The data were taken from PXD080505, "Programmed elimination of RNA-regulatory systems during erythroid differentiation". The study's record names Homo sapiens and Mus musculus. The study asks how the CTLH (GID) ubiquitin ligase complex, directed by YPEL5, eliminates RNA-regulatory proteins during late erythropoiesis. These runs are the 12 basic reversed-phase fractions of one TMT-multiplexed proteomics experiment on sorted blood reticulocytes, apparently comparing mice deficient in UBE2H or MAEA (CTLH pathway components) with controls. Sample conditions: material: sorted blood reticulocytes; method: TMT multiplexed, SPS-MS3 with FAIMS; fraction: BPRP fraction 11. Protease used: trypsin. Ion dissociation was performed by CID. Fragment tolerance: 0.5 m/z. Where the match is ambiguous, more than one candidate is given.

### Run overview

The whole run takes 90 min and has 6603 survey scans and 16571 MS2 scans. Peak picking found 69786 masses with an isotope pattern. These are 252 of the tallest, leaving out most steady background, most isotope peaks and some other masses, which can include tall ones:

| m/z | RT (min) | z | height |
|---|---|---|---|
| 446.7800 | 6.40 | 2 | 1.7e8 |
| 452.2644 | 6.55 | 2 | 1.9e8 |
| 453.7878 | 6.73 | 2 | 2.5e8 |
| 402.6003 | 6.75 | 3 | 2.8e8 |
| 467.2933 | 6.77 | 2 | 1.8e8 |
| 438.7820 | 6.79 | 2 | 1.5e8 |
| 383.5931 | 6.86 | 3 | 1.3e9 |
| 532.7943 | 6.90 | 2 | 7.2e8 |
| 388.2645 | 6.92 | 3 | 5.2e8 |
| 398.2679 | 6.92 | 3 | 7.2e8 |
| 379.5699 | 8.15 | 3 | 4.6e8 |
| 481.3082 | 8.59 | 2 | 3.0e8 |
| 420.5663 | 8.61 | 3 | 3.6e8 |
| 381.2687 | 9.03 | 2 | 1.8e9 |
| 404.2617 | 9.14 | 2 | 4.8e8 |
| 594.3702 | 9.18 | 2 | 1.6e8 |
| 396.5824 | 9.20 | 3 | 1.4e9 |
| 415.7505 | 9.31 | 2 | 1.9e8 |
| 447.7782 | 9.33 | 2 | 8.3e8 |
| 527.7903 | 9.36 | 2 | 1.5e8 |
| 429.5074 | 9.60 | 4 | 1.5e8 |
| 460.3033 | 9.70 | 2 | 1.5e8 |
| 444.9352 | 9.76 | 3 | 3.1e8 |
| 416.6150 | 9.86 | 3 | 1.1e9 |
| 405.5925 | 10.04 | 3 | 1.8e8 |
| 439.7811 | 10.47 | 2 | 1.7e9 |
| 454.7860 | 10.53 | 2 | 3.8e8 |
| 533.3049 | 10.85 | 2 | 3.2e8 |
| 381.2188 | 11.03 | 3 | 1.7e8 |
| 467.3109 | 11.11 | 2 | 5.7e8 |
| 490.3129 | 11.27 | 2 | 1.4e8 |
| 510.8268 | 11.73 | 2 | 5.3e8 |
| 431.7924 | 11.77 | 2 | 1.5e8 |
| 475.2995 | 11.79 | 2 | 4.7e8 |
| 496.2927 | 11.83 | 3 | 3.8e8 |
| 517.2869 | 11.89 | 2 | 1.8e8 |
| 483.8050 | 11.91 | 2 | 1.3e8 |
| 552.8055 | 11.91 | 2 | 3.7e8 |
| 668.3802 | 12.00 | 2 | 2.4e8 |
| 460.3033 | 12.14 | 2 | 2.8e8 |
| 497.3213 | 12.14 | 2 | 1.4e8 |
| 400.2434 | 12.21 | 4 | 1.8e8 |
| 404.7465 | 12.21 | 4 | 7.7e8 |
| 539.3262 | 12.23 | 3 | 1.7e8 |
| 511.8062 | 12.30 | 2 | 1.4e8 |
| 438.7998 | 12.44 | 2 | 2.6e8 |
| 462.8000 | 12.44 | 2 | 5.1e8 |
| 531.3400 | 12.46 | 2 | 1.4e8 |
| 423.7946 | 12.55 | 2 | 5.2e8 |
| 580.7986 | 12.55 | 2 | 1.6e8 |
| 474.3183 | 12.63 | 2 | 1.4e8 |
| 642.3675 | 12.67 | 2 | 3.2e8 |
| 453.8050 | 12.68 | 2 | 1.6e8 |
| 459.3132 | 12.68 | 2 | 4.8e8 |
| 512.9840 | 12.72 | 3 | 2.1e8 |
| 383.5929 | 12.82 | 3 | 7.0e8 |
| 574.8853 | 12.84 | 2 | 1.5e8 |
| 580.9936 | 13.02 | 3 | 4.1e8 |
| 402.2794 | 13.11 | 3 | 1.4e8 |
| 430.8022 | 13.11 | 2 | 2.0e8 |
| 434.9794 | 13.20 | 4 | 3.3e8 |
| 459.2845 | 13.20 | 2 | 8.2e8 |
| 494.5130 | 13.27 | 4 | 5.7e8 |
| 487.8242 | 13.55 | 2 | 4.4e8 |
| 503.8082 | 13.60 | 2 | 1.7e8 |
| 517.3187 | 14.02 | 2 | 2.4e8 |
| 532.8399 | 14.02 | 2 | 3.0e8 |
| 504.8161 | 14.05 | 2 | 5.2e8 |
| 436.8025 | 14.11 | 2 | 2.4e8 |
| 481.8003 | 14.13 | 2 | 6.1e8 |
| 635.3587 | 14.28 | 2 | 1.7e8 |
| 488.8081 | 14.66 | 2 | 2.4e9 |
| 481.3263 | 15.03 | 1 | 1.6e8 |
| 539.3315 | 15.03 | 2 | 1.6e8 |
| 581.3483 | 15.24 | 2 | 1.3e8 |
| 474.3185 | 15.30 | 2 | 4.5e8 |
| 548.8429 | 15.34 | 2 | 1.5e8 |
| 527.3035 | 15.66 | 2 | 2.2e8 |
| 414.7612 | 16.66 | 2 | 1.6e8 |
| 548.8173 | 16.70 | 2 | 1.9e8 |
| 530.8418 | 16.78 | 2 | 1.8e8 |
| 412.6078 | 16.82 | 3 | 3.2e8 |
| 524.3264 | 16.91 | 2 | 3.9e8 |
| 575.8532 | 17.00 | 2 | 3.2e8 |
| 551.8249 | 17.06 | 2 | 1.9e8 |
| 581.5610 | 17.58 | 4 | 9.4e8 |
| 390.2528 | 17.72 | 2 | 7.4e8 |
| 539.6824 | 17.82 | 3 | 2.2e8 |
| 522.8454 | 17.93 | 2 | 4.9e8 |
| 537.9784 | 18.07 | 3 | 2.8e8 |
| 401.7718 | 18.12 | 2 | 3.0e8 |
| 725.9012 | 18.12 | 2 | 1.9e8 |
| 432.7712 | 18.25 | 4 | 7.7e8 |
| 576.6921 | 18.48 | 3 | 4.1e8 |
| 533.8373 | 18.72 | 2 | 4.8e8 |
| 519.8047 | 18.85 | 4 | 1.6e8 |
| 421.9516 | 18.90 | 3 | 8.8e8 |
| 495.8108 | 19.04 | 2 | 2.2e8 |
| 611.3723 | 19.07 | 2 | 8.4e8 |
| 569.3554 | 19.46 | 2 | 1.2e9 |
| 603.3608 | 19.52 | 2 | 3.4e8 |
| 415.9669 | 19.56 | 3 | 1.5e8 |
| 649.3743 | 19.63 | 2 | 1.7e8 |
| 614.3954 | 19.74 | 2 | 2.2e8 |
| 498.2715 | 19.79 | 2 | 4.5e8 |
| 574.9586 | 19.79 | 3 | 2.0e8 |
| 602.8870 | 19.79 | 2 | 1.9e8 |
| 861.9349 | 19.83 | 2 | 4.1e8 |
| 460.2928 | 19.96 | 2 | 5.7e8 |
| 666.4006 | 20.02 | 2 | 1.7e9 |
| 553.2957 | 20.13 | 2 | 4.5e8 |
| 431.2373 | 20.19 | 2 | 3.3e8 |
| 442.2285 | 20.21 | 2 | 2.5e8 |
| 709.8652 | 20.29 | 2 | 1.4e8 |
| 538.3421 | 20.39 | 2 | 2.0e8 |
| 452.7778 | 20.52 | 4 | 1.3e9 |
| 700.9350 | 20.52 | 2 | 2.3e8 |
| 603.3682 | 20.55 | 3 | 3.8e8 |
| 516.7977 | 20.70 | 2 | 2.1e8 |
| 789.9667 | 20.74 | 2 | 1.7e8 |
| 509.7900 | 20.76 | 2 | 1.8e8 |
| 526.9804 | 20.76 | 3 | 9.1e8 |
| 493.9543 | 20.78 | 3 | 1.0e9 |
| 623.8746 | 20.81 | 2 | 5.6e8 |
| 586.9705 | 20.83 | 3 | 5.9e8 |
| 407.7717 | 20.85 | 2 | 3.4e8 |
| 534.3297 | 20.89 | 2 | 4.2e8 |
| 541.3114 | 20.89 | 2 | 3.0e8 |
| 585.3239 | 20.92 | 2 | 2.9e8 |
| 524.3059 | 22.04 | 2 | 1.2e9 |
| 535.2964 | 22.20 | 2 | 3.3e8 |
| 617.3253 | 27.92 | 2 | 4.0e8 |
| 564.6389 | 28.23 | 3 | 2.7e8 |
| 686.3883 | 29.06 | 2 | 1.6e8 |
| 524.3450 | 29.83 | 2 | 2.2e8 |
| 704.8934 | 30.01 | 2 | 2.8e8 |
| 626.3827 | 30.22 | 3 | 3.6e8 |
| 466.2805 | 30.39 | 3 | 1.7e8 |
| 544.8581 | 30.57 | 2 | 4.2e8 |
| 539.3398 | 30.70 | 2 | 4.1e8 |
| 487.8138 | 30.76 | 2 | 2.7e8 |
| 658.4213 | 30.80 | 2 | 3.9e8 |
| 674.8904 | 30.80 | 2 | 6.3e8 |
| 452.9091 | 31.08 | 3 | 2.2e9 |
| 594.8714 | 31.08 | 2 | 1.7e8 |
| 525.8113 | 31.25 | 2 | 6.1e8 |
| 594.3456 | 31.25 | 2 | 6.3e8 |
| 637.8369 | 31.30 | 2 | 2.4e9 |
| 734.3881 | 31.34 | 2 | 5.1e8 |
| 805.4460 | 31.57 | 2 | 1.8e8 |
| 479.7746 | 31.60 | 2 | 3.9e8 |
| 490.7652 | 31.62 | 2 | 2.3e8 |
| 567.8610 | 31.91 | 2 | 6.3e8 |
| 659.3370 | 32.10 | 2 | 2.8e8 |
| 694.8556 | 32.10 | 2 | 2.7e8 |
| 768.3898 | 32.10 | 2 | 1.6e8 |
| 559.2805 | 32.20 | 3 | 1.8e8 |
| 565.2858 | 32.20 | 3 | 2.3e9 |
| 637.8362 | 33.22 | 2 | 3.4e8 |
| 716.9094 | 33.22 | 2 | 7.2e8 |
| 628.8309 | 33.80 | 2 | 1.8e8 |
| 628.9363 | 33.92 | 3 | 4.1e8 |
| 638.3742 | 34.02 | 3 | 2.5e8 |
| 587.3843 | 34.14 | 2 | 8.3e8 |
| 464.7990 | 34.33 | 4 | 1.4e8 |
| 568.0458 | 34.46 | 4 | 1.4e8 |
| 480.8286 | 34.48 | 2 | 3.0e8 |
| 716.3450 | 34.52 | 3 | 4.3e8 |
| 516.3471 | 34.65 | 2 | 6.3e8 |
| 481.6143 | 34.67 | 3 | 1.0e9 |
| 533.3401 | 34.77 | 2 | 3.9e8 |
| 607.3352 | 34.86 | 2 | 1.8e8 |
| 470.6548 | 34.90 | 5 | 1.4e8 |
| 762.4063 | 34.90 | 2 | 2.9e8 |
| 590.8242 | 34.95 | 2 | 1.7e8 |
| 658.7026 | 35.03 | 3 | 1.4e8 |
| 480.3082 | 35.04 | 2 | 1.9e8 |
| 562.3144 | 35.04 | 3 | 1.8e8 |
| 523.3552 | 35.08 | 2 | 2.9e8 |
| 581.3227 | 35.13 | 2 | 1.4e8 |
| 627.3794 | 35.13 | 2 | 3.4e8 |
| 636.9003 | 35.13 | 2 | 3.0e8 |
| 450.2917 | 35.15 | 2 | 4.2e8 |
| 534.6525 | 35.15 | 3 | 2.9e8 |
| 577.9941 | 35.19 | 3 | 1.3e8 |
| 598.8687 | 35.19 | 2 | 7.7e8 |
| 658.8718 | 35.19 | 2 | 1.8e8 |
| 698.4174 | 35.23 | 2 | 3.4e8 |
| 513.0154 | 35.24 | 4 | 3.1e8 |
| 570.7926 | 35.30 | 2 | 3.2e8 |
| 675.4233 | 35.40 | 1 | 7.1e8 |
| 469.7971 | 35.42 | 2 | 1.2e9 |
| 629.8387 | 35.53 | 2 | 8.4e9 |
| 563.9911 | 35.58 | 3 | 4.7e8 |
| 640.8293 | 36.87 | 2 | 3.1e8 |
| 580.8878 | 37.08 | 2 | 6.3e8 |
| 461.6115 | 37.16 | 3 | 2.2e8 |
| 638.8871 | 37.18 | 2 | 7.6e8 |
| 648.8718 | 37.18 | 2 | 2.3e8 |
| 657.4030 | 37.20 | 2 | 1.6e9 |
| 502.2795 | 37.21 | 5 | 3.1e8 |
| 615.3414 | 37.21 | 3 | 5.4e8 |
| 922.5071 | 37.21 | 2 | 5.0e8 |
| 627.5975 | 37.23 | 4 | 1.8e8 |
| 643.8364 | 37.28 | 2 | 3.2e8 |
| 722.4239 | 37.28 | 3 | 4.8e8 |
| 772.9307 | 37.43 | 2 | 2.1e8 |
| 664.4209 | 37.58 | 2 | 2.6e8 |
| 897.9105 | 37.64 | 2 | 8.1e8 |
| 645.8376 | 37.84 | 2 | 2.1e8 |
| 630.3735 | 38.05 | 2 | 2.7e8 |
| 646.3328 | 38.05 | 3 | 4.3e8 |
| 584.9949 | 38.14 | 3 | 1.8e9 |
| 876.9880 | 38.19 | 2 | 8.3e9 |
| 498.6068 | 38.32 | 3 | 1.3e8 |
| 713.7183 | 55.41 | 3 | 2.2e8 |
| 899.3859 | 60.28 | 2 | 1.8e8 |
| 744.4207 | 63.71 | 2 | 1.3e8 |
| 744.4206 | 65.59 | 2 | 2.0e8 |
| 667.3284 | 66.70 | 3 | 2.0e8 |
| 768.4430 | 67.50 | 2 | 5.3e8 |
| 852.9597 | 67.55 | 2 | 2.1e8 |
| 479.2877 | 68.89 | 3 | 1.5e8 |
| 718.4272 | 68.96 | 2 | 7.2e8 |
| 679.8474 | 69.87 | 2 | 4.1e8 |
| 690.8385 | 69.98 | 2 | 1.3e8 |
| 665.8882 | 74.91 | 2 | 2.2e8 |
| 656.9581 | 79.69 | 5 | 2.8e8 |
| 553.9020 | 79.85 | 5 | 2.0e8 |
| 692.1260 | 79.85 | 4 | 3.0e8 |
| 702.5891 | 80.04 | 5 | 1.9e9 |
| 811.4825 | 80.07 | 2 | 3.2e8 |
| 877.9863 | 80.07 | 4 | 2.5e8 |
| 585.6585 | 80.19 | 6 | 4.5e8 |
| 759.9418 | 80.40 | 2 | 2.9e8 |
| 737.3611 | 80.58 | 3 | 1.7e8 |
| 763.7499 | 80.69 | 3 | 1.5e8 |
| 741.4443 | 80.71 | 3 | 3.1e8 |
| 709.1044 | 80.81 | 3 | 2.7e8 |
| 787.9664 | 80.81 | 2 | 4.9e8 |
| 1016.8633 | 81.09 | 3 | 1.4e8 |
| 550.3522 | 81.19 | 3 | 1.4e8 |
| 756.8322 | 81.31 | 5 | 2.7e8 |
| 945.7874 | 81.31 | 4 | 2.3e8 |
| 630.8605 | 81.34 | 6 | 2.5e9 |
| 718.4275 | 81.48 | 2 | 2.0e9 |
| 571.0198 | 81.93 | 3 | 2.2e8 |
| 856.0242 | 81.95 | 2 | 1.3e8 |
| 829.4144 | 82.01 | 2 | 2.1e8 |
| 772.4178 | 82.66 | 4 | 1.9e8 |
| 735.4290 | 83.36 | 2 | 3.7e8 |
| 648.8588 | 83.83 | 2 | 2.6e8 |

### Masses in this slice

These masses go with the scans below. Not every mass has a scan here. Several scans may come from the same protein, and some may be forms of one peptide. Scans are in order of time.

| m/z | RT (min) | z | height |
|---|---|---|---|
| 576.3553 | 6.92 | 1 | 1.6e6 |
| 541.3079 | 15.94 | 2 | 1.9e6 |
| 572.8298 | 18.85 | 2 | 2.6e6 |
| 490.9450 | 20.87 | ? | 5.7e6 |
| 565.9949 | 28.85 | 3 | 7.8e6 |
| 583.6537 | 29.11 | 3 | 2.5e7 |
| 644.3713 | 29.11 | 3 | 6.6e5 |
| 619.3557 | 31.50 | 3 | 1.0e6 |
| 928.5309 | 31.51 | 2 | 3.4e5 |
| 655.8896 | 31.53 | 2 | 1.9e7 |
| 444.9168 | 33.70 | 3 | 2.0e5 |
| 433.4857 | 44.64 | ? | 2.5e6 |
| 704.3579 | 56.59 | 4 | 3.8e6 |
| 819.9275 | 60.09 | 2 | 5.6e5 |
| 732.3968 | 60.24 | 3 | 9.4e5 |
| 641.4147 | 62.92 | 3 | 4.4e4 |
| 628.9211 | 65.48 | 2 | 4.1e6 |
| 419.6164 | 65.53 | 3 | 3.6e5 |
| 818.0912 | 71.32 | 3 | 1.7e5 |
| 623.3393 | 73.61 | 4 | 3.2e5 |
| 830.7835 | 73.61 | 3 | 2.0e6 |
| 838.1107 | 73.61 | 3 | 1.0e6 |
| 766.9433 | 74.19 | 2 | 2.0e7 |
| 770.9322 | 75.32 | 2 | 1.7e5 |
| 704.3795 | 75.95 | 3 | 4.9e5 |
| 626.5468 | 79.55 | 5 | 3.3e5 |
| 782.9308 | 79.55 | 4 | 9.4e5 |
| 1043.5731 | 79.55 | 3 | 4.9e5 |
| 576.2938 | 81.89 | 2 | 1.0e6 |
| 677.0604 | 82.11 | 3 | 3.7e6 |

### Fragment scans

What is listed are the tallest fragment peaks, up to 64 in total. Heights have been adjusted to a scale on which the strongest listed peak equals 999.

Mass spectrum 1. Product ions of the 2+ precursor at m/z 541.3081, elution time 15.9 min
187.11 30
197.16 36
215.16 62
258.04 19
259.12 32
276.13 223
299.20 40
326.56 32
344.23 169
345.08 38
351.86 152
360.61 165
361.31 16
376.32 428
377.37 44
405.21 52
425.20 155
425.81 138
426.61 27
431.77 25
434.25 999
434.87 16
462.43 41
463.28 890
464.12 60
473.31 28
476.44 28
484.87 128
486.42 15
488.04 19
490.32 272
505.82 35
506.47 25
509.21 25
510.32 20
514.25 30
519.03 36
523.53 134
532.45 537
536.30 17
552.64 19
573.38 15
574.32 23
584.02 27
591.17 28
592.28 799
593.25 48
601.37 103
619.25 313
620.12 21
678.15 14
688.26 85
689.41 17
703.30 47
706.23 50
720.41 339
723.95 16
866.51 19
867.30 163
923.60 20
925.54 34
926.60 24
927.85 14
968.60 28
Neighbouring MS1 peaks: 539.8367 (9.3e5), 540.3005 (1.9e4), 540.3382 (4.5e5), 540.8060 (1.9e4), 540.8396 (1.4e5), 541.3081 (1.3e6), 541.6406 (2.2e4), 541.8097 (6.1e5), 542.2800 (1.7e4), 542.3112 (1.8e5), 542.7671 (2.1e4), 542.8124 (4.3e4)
Leading candidate: ITFQESK[TMT6plex]
Probability: 0.99
Source protein: Omega-amidase NIT2 (Nit2, Q9JHW2)
Annotated peaks: a2 (187.11), b2-H2O (197.16), b2 (215.16), b3-H2O (344.23), y4-H2O++ (351.86), y4++ (360.61), y1 (376.32), y1 isotope (377.37), y5-H2O++ (425.20), y5++ (434.25), y2 (463.28), y2 isotope (464.12), b4-NH3 (473.31), y6++ (484.87), b4 (490.32), parent-H2O++ (532.45), y3-H2O (574.32), y3 (592.28), y3 isotope (593.25), b5-H2O (601.37), b5 (619.25), b5 isotope (620.12), b6-H2O (688.26), y4-NH3 (703.30), b6 (706.23), y4 (720.41), y5 (867.30), y6 (968.60)

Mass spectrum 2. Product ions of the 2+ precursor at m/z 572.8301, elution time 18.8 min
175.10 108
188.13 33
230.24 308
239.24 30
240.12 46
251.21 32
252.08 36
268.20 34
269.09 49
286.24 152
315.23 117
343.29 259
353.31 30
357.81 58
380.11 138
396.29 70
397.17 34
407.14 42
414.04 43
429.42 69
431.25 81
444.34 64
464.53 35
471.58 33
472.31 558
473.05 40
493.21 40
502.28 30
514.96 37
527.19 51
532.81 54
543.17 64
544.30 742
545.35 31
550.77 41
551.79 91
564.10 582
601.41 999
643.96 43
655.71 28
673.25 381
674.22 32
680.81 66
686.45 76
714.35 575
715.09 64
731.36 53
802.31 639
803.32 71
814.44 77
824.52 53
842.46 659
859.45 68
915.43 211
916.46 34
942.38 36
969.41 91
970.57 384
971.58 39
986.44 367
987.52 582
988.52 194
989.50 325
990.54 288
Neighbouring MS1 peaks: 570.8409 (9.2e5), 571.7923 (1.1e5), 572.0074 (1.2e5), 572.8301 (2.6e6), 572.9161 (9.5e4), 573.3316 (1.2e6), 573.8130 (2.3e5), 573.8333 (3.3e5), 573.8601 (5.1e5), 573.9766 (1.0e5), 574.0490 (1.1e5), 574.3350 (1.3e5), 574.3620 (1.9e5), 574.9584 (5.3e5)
Leading candidate: [TMT6plex]-IEELQQR
Probability: 0.99
Source protein: GRIP1-associated protein 1 (Gripap1, Q8VD04) (or a close relative)
Annotated peaks: y1 (175.10), a1 (315.23), b1 (343.29), y3 (431.25), a2 (444.34), b2 (472.31), y4-NH3 (527.19), y4 (544.30), y4 isotope (545.35), parent-H2O++ (564.10), b3 (601.41), y5 (673.25), y5 isotope (674.22), a4 (686.45), b4 (714.35), y6 (802.31), y6 isotope (803.32), a5 (814.44), b5-H2O (824.52), b5 (842.46), b6 (970.57), b6 isotope (971.58)

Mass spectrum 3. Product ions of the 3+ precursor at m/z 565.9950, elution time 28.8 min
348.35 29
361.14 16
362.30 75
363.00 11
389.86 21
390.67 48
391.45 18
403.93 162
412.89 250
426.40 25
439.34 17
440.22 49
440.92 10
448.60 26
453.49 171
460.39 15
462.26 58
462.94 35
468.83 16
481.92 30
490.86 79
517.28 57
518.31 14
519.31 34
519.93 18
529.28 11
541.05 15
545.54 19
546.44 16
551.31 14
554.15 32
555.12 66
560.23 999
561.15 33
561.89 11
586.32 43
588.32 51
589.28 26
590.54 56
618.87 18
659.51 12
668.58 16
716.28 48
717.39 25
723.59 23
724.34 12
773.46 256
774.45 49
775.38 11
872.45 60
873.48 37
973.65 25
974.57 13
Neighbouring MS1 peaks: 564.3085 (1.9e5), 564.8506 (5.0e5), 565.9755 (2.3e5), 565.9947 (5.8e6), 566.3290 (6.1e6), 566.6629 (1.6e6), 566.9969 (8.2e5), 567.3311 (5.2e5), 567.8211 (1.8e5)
Leading candidate: [TMT6plex]-SLVGHTVGGAAGVVSR
Probability: 0.99
Source protein: Intermembrane lipid transfer protein VPS13C (Vps13c, Q8BX70)
Annotated peaks: b5++ (362.30), b6-H2O++ (403.93), b6++ (412.89), b7-H2O++ (453.49), b7++ (462.26), b8++ (490.86), y5 (517.28), y5 isotope (518.31), b9++ (519.31), parent-H2O+++ (560.23), b4 (586.32), y6 (588.32), y6 isotope (589.28), b11++ (590.54), y8 (716.28), y8 isotope (717.39), y9 (773.46), y9 isotope (774.45), y10 (872.45), y10 isotope (873.48), y11 (973.65), y11 isotope (974.57)

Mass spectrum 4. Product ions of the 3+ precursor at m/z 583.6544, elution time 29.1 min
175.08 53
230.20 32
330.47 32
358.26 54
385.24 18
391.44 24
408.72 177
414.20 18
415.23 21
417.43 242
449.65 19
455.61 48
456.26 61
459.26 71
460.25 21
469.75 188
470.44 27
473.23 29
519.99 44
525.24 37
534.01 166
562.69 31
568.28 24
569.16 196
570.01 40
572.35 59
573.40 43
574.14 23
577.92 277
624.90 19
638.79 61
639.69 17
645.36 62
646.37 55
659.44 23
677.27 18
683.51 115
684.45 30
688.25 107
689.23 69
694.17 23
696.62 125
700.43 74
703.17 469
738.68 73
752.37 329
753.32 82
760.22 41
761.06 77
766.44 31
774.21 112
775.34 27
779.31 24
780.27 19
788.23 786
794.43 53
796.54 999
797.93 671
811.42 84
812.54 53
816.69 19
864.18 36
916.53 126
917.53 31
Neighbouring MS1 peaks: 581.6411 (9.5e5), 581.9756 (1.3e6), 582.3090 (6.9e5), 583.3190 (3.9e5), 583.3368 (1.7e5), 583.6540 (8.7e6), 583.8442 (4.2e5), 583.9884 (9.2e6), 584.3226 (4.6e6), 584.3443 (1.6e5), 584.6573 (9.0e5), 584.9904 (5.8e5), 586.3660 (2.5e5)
Leading candidate: [TMT6plex]-QTLQSEQPLQVAR with a sodium ion in place of a proton (+21.982 Da) (unlocalised)
Probability: 0.90
Source protein: 26S proteasome regulatory subunit 7 (Psmc2, P46471)
Annotated peaks: y1 (175.08), b1 (358.26), y4-NH3 (456.26), b2 (459.26), b2 isotope (460.25), b6++ (469.75), b7++ (534.01), b3 (572.35), parent-H2O+++ (577.92), y6 (683.51), y6 isotope (684.45), y12++ (696.62), b4 (700.43), b10++ (703.17), b11++ (752.37), b12++ (788.23), y7 (811.42), y7 isotope (812.54)

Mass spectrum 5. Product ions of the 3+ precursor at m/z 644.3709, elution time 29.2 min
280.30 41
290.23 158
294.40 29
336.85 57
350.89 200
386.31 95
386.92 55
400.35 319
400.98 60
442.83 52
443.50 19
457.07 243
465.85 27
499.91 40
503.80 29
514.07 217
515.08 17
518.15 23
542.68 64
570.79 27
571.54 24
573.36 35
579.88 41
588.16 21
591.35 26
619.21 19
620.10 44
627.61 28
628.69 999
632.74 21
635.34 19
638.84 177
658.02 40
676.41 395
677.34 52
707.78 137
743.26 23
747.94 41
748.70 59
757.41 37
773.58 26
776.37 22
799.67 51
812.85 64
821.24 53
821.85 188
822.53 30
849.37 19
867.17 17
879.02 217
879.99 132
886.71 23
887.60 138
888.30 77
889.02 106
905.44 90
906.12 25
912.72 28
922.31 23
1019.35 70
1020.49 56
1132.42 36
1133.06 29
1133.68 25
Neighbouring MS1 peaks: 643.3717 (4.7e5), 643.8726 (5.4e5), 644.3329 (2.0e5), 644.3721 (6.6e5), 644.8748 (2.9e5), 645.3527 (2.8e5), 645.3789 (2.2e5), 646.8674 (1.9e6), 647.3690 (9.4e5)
Leading candidate: [TMT6plex]-K[TMT6plex]LVINGGN[Deamidated]GTVEDR
Probability: 0.98
Source protein: CD44 antigen (Cd44, P15379)
Annotated peaks: y2 (290.23), b2++ (350.89), b3++ (400.35), b4++ (457.07), b5++ (514.07), b8++ (628.69), parent-H2O+++ (638.84), y6 (676.41), y6 isotope (677.34), b10++ (707.78), b3 (799.67), b12++ (821.85), b13++ (879.02), y9 (905.44), b4 (912.72), y10 (1019.35), y10 isotope (1020.49)

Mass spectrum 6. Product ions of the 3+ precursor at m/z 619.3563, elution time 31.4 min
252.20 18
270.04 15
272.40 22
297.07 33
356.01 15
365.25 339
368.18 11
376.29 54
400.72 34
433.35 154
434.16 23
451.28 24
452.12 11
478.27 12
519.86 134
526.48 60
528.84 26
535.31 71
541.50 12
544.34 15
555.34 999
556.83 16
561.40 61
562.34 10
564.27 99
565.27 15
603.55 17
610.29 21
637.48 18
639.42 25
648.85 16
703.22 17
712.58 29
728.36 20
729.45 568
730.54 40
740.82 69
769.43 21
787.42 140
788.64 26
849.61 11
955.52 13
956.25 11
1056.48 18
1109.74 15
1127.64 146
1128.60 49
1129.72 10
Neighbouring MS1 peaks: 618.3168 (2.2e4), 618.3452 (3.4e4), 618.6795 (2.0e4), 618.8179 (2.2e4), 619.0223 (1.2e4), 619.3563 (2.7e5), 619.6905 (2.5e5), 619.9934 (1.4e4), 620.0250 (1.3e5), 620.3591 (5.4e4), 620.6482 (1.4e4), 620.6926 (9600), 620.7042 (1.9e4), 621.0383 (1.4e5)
Leading candidate: [TMT6plex]-EVESLPATAPAQGK[TMT6plex]
Probability: 0.99
Source protein: Disks large-associated protein 5 (Dlgap5, Q8K4R9)
Annotated peaks: y5++ (365.25), y1 (376.29), y6++ (400.72), y2 (433.35), y2 isotope (434.16), y7++ (451.28), b8-H2O++ (519.86), y9-H2O++ (526.48), b8++ (528.84), y9++ (535.31), b9-H2O++ (555.34), y3 (561.40), y3 isotope (562.34), b9++ (564.27), b11-H2O++ (639.42), y5 (729.45), y5 isotope (730.54), b5-H2O (769.43), b5 (787.42), b7 (955.52), b9 (1127.64), b9 isotope (1128.60)

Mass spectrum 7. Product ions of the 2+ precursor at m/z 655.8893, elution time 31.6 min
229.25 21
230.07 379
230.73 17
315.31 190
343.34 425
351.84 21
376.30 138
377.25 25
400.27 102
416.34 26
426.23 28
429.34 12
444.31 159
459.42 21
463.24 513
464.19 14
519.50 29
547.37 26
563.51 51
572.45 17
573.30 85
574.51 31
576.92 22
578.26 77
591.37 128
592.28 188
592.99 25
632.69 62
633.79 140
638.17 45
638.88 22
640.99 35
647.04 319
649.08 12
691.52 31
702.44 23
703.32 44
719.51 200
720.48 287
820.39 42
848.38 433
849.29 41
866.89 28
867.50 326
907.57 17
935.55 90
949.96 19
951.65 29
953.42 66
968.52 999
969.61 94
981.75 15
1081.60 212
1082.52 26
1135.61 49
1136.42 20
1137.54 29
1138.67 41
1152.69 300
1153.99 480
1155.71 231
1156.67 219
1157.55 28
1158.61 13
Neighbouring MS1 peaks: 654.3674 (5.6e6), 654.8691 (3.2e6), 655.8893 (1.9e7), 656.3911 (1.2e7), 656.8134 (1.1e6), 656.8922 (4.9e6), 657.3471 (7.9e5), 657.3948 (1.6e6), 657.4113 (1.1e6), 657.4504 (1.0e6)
Compared with scan 1, this peptide measures about 229.16 Da heavier. Recurring here: scan 1's y1, y2, y3, y4, y5 and y6. Moved by the same mass: scan 1's b2 to 444.31, b4 to 719.51, b5 to 848.38, b6 to 935.55.
Leading candidate: [TMT6plex]-ITFQESK[TMT6plex]
Probability: 0.99
Source protein: Omega-amidase NIT2 (Nit2, Q9JHW2)
Annotated peaks: a1 (315.31), b1 (343.34), y1 (376.30), y1 isotope (377.25), a2 (416.34), b2-H2O (426.23), b2 (444.31), y2 (463.24), y2 isotope (464.19), a3 (563.51), b3-H2O (573.30), b3 (591.37), y3 (592.28), parent-H2O++ (647.04), a4 (691.52), y4-NH3 (703.32), b4 (719.51), y4 (720.48), b5 (848.38), b5 isotope (849.29), y5 (867.50), b6 (935.55), y6 (968.52), y6 isotope (969.61)

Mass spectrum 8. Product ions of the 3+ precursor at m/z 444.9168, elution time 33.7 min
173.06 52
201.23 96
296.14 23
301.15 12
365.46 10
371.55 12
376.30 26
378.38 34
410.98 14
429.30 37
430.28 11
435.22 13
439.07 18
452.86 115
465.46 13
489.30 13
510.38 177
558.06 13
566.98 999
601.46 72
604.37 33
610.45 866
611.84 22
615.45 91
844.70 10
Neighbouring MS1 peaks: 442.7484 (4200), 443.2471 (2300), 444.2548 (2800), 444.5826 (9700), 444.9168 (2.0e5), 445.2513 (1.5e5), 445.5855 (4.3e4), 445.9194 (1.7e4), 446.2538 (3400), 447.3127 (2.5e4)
Leading candidate: ISLDYHDIK[TMT6plex]
Probability: 0.99
Source protein: Intermembrane lipid transfer protein VPS13C (Vps13c, Q8BX70)
Annotated peaks: a2 (173.06), b2 (201.23), b3-H2O (296.14), y1 (376.30), y7+++ (378.38), b4 (429.30), b4 isotope (430.28), y5++ (452.86), y6++ (510.38), y7++ (566.98), y8-H2O++ (601.46), y3 (604.37), y8++ (610.45)

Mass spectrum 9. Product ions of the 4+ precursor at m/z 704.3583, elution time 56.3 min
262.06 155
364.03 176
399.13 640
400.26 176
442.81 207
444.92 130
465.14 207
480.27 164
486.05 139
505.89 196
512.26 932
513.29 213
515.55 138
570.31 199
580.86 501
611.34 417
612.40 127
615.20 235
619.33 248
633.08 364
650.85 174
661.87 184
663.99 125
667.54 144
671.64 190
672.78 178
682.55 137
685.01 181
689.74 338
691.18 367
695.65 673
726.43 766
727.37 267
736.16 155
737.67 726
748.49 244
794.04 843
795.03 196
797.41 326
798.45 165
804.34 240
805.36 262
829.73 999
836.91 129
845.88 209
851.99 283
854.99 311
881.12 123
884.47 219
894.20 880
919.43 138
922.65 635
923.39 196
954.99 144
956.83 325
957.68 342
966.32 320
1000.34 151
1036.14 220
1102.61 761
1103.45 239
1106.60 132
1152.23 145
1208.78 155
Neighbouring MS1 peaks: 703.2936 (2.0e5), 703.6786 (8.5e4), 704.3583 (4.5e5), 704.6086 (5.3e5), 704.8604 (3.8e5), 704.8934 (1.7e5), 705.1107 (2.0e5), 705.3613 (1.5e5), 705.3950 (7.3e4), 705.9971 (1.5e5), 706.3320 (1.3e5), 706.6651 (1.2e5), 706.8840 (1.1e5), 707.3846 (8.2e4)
Leading candidate: [TMT6plex]-YLLEGTAETHELAEGSSADVLHSR
Probability: 0.99
Source protein: Intermembrane lipid transfer protein VPS13C (Vps13c, Q8BX70)
Annotated peaks: y2 (262.06), y3 (399.13), y3 isotope (400.26), y8++ (442.81), y4 (512.26), y4 isotope (513.29), y5 (611.34), y5 isotope (612.40), b3 (619.33), y13++ (671.64), y20+++ (689.74), y6 (726.43), y6 isotope (727.37), y14++ (736.16), b11++ (737.67), b4 (748.49), b12++ (794.04), y7 (797.41), y7 isotope (798.45), y15++ (804.34), b5 (805.36), b13++ (829.73), b22+++ (851.99), y16++ (854.99), y8 (884.47), b14++ (894.20), y17++ (919.43), b15++ (922.65), y18++ (954.99), b16++ (966.32), b18-H2O++ (1036.14), b19++ (1102.61), b8 (1106.60), b20++ (1152.23), b21++ (1208.78)

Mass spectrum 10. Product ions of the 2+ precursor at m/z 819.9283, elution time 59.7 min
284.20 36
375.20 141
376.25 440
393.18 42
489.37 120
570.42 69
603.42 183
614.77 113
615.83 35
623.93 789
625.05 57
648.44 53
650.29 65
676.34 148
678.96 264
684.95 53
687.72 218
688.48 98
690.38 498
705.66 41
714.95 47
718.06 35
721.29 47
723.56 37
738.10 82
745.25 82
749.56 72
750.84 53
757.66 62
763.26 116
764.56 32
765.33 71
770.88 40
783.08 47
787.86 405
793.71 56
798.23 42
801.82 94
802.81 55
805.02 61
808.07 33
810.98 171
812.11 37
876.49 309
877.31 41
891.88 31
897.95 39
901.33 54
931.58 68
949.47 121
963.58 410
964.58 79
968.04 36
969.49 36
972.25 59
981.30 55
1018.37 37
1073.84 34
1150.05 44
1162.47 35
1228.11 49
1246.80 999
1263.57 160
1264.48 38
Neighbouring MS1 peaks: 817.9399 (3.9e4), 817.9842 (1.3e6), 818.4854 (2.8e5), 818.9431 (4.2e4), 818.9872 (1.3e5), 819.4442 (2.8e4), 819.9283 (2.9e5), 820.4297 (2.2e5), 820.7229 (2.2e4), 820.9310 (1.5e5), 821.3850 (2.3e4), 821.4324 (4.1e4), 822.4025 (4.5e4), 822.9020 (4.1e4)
Leading candidate: YTQPWSWSNIK[TMT6plex]
Probability: 0.99
Source protein: Intermembrane lipid transfer protein VPS13C (Vps13c, Q8BX70)
Annotated peaks: b3-H2O (375.20), y1 (376.25), b3 (393.18), y2 (489.37), y3 (603.42), y8-H2O++ (614.77), y8++ (623.93), b5 (676.34), y9-H2O++ (678.96), y9++ (687.72), y4 (690.38), b6-H2O (745.25), b6 (763.26), parent-H2O++ (810.98), y5 (876.49), y5 isotope (877.31), b7 (949.47), y6 (963.58), y6 isotope (964.58), b8-H2O (1018.37), y8 (1246.80), b10 (1263.57), b10 isotope (1264.48)

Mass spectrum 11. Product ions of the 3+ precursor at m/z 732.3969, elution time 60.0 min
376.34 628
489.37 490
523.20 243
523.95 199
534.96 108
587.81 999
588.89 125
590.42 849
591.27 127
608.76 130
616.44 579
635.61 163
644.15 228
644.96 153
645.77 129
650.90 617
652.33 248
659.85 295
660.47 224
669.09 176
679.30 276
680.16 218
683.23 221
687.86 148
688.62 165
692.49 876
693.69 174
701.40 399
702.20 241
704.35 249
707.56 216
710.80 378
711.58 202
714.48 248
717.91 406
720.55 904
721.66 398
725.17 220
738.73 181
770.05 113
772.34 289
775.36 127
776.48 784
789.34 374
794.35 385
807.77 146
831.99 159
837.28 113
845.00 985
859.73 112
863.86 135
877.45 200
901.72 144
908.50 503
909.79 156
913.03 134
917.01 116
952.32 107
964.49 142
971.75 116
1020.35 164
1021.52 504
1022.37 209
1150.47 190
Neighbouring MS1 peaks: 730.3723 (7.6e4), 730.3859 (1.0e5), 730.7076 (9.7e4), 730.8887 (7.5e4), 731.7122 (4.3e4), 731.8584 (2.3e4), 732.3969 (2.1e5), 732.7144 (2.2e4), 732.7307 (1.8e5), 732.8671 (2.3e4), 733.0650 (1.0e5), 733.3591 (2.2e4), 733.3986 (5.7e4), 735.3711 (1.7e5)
Leading candidate: [TMT6plex]-LYSSIDHEGSTWTIK[TMT6plex]
Probability: 0.99
Source protein: NudC domain-containing protein 1 (Nudcd1, Q6PIP5)
Annotated peaks: y1 (376.34), y2 (489.37), b7++ (523.20), b8++ (587.81), y3 (590.42), y3 isotope (591.27), b9++ (616.44), b10-H2O++ (650.90), b10++ (659.85), b11-H2O++ or y10++ (701.40), b11++ (710.80), y4 (776.48), b12-H2O++ (794.35), y5 (877.45), b6 (908.50), y6 (964.49), y7 (1021.52), y7 isotope (1022.37)

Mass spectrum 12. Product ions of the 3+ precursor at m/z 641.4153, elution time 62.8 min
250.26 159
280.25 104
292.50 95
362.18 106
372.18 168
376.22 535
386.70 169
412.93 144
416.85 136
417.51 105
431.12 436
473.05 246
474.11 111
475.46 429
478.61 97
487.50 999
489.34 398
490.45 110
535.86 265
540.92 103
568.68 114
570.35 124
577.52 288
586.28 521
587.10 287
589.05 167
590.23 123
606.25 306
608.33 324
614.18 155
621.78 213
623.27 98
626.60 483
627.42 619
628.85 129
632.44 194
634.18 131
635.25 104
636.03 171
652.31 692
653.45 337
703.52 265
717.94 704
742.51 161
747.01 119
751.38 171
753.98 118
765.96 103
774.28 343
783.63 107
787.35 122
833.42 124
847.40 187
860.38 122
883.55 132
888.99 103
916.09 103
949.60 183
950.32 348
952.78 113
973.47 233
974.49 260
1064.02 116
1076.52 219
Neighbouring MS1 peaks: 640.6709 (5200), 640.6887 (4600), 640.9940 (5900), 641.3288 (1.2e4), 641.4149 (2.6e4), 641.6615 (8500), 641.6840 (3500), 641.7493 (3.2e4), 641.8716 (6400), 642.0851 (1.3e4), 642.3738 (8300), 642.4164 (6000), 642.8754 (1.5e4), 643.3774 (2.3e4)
Leading candidate: [TMT6plex]-K[TMT6plex]VSSLPTVYLK[TMT6plex]
Probability: 0.99
Source protein: Cathepsin D (Ctsd, P18242)
Annotated peaks: y1 (376.22), b4++ (431.12), y6++ (475.46), b5++ (487.50), y2 (489.34), y2 isotope (490.45), b6++ (535.86), b7++ (586.28), b8++ (636.03), y3 (652.31), y3 isotope (653.45), b9++ (717.94), y4 (751.38), b10++ (774.28), b4 (860.38), y6 (949.60), b5 (973.47)

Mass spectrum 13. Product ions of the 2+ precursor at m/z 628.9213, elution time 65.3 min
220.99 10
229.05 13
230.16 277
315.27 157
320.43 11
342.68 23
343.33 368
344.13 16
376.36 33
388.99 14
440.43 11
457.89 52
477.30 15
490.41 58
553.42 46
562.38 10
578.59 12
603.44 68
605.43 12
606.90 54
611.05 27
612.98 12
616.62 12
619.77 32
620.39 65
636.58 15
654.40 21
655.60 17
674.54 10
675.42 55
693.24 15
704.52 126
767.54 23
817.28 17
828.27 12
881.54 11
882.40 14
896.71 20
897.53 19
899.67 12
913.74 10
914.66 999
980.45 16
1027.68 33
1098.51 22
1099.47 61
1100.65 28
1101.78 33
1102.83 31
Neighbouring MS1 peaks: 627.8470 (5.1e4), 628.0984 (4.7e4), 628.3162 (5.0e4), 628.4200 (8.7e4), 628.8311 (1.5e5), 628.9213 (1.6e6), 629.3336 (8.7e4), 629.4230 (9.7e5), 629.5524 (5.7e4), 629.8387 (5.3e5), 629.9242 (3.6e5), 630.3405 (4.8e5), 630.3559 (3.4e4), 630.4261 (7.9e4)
Leading candidate: [TMT6plex]-LPITLNK[TMT6plex]
Probability: 0.95
Source protein: AP-2 complex subunit alpha-2 (Ap2a2, P17427) (or a close relative)
Annotated peaks: a1 (315.27), b1 (343.33), y1 (376.36), y6++ (457.89), y2 (490.41), b3 (553.42), y3 (603.44), b4 (654.40), y4 (704.52), b5 (767.54), y6 (914.66)

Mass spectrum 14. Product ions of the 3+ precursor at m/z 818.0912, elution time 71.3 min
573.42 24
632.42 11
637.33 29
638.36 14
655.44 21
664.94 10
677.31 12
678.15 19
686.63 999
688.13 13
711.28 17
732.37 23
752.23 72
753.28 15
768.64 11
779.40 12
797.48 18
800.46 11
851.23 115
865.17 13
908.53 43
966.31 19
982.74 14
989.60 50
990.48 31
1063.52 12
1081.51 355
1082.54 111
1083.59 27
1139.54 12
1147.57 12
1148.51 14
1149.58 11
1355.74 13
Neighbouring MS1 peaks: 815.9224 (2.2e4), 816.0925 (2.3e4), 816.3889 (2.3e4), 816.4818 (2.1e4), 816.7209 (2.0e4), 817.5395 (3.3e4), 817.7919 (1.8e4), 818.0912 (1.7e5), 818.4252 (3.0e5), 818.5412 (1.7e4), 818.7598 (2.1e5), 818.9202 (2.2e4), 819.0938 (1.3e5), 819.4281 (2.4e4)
Leading candidate: [TMT6plex]-YEDDITDPERPLSFGVTLR
Probability: 0.99
Source protein: Intermembrane lipid transfer protein VPS13C (Vps13c, Q8BX70)
Annotated peaks: y10++ (573.42), b3 (637.33), b3 isotope (638.36), y12++ (686.63), b10++ (732.37), b4 (752.23), b4 isotope (753.28), y15++ (851.23), y16++ (908.53), y9 (989.60), y9 isotope (990.48), b7 (1081.51), b7 isotope (1082.54)

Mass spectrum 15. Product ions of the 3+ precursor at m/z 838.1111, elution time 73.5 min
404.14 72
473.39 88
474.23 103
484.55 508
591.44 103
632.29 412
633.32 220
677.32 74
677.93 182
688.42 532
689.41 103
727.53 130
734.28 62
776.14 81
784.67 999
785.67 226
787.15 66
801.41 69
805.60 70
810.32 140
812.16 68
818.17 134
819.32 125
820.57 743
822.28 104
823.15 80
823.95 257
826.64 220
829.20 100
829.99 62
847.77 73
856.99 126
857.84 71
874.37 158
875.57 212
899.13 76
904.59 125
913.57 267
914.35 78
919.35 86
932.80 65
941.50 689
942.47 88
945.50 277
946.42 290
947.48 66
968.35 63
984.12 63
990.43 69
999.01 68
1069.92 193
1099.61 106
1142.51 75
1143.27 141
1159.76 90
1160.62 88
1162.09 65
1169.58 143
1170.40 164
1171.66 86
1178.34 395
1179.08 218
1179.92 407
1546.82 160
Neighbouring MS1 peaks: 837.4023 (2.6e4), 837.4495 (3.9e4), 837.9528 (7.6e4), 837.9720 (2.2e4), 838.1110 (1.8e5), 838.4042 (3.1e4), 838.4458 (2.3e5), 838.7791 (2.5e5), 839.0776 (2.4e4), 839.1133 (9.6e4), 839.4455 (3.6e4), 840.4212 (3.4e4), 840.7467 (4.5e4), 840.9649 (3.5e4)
Leading candidate: [TMT6plex]-SSLDLEVGEIASDGSIPTNK[TMT6plex] and a sodium ion in place of a proton (+21.982 Da), position not fixed by the fragments
Probability: 0.40
Lower-ranked matches: another sequence or form - 0.60
Source protein: Intermembrane lipid transfer protein VPS13C (Vps13c, Q8BX70), if the peptide is right
Annotated peaks: b2 (404.14), y7++ (473.39), y3 (591.44), b4 (632.29), b4 isotope (633.32), y11++ (677.32), y4 (688.42), y4 isotope (689.41), b13++ (784.67), y5 (801.41), b6 (874.37), y15-H2O++ (875.57), y7 (945.50), b9-NH3 (1142.51), y9 (1169.58)

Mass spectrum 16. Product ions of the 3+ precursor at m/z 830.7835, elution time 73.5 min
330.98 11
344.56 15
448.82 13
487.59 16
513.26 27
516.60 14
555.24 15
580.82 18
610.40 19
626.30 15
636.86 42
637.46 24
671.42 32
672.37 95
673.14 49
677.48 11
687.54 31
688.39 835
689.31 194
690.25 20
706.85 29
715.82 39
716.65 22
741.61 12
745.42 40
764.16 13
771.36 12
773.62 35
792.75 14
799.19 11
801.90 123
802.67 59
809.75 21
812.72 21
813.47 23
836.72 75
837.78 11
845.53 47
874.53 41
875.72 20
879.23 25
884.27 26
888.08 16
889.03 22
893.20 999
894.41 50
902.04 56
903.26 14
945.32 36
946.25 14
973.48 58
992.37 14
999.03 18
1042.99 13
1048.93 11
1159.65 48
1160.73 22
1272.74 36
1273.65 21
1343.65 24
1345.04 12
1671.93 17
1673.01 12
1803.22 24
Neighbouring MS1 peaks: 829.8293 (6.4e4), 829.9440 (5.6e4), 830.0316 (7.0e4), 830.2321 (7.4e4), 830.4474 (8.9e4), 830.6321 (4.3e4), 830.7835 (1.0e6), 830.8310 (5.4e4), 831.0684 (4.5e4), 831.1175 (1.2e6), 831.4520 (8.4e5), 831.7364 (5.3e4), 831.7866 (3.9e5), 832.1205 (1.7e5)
Leading candidate: [TMT6plex]-SSLDLEVGEIASDGSIPTNK[TMT6plex]
Probability: 0.99
Source protein: Intermembrane lipid transfer protein VPS13C (Vps13c, Q8BX70)
Annotated peaks: b10++ (636.86), y4-NH3 (671.42), b11++ (672.37), y4 (688.39), y4 isotope (689.31), b12-H2O++ (706.85), b12++ (715.82), b5 (745.42), b13++ (773.62), b14++ (801.90), b15++ (845.53), b6 (874.53), b6 isotope (875.72), b16-H2O++ (893.20), b16++ (902.04), b7 (973.48), b9 (1159.65), b9 isotope (1160.73), b10 (1272.74), b10 isotope (1273.65), b11 (1343.65)

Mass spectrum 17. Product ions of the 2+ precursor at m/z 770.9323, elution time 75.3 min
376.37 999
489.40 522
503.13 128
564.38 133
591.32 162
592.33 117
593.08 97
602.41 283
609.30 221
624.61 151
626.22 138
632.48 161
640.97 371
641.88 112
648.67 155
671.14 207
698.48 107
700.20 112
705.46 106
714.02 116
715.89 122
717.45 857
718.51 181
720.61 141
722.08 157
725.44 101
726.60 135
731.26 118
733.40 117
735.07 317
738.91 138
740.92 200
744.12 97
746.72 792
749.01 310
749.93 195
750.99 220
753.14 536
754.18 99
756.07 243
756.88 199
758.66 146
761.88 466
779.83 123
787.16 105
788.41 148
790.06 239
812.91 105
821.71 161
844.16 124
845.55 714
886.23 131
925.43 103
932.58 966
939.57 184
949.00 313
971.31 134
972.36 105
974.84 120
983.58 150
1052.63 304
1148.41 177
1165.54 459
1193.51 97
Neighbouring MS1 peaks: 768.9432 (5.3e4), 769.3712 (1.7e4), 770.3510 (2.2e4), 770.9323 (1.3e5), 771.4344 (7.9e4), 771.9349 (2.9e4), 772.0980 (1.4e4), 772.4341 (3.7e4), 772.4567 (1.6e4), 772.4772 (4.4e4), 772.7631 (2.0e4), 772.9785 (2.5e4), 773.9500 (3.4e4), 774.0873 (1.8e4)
Leading candidate: LFSNFSGADLLK[TMT6plex]
Probability: 0.99
Source protein: Upstream-binding protein 1 (Ubp1, Q811S7)
Annotated peaks: y1 (376.37), y2 (489.40), b5-H2O (591.32), y3 (602.41), b5 (609.30), y10++ (640.97), y4 (717.45), y4 isotope (718.51), b7 (753.14), b7 isotope (754.18), parent-H2O++ (761.88), y5 (788.41), y6 (845.55), y7 (932.58), b9 (939.57), b10 (1052.63), b11 (1165.54), y9 (1193.51)

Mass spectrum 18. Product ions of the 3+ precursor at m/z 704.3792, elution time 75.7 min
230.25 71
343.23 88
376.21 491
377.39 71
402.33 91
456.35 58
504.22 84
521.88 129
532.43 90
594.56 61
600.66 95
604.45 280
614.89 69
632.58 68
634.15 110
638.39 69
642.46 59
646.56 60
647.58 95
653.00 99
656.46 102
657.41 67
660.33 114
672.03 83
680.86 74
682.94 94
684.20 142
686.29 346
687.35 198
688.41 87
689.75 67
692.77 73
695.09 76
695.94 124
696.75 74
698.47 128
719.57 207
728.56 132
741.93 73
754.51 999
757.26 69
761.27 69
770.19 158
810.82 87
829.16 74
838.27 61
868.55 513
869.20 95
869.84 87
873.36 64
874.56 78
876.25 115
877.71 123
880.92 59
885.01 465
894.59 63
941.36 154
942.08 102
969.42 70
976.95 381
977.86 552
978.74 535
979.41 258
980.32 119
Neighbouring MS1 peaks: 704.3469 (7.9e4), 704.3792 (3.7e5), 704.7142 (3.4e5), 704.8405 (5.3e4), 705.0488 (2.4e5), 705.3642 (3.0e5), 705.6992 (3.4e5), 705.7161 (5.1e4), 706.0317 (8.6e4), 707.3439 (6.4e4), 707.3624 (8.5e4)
Leading candidate: [TMT6plex]-ILAENLGEATEDLDK[TMT6plex] with a sodium ion in place of a proton (+21.982 Da) (unlocalised)
Probability: 0.90
Source protein: Intermembrane lipid transfer protein VPS13C (Vps13c, Q8BX70)
Annotated peaks: b1 (343.23), y1 (376.21), y1 isotope (377.39), b2 (456.35), y3 (604.45), y9++ (614.89), b10++ (632.58), b4-H2O (638.39), b4 (656.46), parent-H2O+++ (698.47), y4 or y11-H2O++ (719.57), y11++ (728.56), b12++ (754.51), b13++ (810.82), b14++ (868.55), y14++ (885.01)

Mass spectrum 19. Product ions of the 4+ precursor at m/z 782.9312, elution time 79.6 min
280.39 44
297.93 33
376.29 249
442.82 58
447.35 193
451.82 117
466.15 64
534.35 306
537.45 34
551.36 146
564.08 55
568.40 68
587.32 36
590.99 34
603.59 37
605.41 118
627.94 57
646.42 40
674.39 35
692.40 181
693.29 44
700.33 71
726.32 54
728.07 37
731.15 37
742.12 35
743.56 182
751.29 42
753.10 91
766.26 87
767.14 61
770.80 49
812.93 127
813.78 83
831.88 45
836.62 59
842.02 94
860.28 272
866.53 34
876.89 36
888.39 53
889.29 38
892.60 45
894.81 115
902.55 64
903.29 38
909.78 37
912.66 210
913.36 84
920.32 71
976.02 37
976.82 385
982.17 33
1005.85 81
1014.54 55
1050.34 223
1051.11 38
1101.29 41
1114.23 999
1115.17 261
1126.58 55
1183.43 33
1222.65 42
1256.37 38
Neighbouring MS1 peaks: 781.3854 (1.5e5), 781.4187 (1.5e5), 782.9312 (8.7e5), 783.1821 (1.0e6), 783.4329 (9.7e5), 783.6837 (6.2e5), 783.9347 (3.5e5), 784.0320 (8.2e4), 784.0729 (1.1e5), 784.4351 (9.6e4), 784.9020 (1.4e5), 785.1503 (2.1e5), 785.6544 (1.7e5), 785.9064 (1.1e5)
Leading candidate: [TMT6plex]-EILTSTNIPPDHQYIFQPISASAK[TMT6plex]
Probability: 0.90
Source protein: Intermembrane lipid transfer protein VPS13C (Vps13c, Q8BX70)
Annotated peaks: y1 (376.29), y2 (447.35), y7++ (451.82), y3 (534.35), b8++ (551.36), y4 (605.41), y5-H2O (674.39), y5 (692.40), y5 isotope (693.29), y13++ (860.28), y7 (902.55), b15++ (976.82), y16++ (1014.54), b16++ (1050.34), b17++ (1114.23)

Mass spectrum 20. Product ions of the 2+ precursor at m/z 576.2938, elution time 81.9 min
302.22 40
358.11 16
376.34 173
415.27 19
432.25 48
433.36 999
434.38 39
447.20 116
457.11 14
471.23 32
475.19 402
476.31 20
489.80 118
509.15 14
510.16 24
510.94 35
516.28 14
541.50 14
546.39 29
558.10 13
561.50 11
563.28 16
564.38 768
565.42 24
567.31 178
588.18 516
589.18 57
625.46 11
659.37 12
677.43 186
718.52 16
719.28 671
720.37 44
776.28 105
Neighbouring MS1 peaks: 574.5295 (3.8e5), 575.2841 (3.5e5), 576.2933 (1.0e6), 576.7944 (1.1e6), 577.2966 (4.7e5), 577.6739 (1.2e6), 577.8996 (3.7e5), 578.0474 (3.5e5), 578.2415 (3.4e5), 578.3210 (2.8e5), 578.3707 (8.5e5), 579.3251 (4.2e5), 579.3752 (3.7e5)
Leading candidate: [Acetyl]-MDWLMGK[TMT6plex]
Probability: 0.99
Source protein: MOB kinase activator 2 (Mob2, Q8VI63)
Annotated peaks: y1 (376.34), y5++ (432.25), y2 (433.36), y2 isotope (434.38), a3 (447.20), b3 (475.19), b3 isotope (476.31), y6++ (489.80), y3-H2O (546.39), y3 (564.38), y3 isotope (565.42), parent-H2O++ (567.31), b4 (588.18), b4 isotope (589.18), y4 (677.43), b5 (719.28), b5 isotope (720.37), b6 (776.28)

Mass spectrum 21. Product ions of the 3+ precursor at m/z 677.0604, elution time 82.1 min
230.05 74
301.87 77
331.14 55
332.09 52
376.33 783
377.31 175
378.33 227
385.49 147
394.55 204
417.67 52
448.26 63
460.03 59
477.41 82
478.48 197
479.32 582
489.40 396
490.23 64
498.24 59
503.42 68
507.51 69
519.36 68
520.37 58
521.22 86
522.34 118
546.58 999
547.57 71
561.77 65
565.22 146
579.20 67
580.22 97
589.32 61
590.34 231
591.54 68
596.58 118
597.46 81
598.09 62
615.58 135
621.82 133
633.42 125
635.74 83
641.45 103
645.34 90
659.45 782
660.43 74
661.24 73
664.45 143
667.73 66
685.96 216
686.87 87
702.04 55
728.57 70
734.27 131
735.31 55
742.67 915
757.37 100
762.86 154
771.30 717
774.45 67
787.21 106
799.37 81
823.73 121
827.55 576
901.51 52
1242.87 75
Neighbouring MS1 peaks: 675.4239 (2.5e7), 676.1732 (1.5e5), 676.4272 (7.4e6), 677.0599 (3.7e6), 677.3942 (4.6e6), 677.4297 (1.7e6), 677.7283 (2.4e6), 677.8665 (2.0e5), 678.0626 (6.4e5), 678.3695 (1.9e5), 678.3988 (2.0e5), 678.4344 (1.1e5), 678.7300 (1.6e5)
Leading candidate: NNGVLFENQLLQIGLK[TMT6plex]
Probability: 0.99
Source protein: AP-2 complex subunit alpha-2 (Ap2a2, P17427)
Annotated peaks: y1 (376.33), y1 isotope (377.31), y5++ (394.55), y2 (489.40), y2 isotope (490.23), b5 (498.24), y7++ (507.51), y3 (546.58), y3 isotope (547.57), b10++ (565.22), b11++ (621.82), y4-H2O (641.45), b6 (645.34), y4 (659.45), y4 isotope (660.43), b12++ (685.96), b13++ (742.67), b7-NH3 or y11-H2O++ (757.37), b14++ (771.30), b7 (774.45), b15++ (827.55), b11 (1242.87)

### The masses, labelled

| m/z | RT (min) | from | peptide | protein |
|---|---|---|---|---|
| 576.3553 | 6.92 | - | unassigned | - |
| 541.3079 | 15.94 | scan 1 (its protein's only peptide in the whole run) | ITFQESK[TMT6plex] | Nit2 (rests on one peptide) |
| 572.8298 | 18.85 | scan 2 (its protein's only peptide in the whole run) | [TMT6plex]-IEELQQR | Gripap1 (or a close relative) (rests on one peptide) |
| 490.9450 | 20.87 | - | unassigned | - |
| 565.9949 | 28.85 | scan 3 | [TMT6plex]-SLVGHTVGGAAGVVSR | Vps13c |
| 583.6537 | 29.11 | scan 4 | [TMT6plex]-QTLQSEQPLQVAR with a sodium ion in place of a proton (+21.982 Da); the site is not settled | Psmc2 |
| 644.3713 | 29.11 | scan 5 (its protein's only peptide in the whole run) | [TMT6plex]-K[TMT6plex]LVINGGN[Deamidated]GTVEDR | Cd44 (rests on one peptide) |
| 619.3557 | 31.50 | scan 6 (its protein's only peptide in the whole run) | [TMT6plex]-EVESLPATAPAQGK[TMT6plex] | Dlgap5 (rests on one peptide) |
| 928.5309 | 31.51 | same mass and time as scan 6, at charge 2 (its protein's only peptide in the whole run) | [TMT6plex]-EVESLPATAPAQGK[TMT6plex] | Dlgap5 (rests on one peptide) |
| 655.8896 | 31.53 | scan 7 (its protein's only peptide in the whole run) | [TMT6plex]-ITFQESK[TMT6plex] | Nit2 (rests on one peptide) |
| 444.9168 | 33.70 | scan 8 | ISLDYHDIK[TMT6plex] | Vps13c |
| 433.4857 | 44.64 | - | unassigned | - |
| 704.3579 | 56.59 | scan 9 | [TMT6plex]-YLLEGTAETHELAEGSSADVLHSR | Vps13c |
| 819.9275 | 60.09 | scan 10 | YTQPWSWSNIK[TMT6plex] | Vps13c |
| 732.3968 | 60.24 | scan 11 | [TMT6plex]-LYSSIDHEGSTWTIK[TMT6plex] | Nudcd1 |
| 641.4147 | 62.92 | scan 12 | [TMT6plex]-K[TMT6plex]VSSLPTVYLK[TMT6plex] | Ctsd |
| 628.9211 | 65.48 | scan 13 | [TMT6plex]-LPITLNK[TMT6plex] | Ap2a2 (or a close relative) |
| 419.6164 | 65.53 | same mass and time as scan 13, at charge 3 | [TMT6plex]-LPITLNK[TMT6plex] | Ap2a2 (or a close relative) |
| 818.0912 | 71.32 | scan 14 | [TMT6plex]-YEDDITDPERPLSFGVTLR | Vps13c |
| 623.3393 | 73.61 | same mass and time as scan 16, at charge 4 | [TMT6plex]-SSLDLEVGEIASDGSIPTNK[TMT6plex] | Vps13c |
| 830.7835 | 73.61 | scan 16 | [TMT6plex]-SSLDLEVGEIASDGSIPTNK[TMT6plex] | Vps13c |
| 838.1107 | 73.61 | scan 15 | [TMT6plex]-SSLDLEVGEIASDGSIPTNK[TMT6plex], carrying a sodium ion in place of a proton (+21.982 Da) at an undetermined site (only a guess) | Vps13c, if the peptide is right |
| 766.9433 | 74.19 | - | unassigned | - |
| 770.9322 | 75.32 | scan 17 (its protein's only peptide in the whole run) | LFSNFSGADLLK[TMT6plex] | Ubp1 (rests on one peptide) |
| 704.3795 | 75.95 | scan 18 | [TMT6plex]-ILAENLGEATEDLDK[TMT6plex] and a sodium ion in place of a proton (+21.982 Da), position not fixed by the fragments | Vps13c |
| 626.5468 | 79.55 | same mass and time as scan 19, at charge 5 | [TMT6plex]-EILTSTNIPPDHQYIFQPISASAK[TMT6plex] | Vps13c |
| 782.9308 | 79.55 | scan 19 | [TMT6plex]-EILTSTNIPPDHQYIFQPISASAK[TMT6plex] | Vps13c |
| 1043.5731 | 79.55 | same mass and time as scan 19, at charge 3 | [TMT6plex]-EILTSTNIPPDHQYIFQPISASAK[TMT6plex] | Vps13c |
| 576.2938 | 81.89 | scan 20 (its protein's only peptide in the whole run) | [Acetyl]-MDWLMGK[TMT6plex] | Mob2 (rests on one peptide) |
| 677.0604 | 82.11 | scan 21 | NNGVLFENQLLQIGLK[TMT6plex] | Ap2a2 |

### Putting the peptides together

- Scans 3, 8, 9, 10, 14, 16, 18 and 19: 8 peptides of Intermembrane lipid transfer protein VPS13C (Vps13c, Q8BX70). These scans cover residues 205-223, 281-304, 389-399, 961-969, 1364-1378, 2677-2700, 2873-2892 and 3460-3475 of its 3748 residues. Scan 15 may belong here too.
- Scans 13 and 21: 2 peptides of AP-2 complex subunit alpha-2 (Ap2a2, P17427). These scans cover residues 712-727 and 818-824 of its 938 residues. 1 of the peptides could also come from a close relative.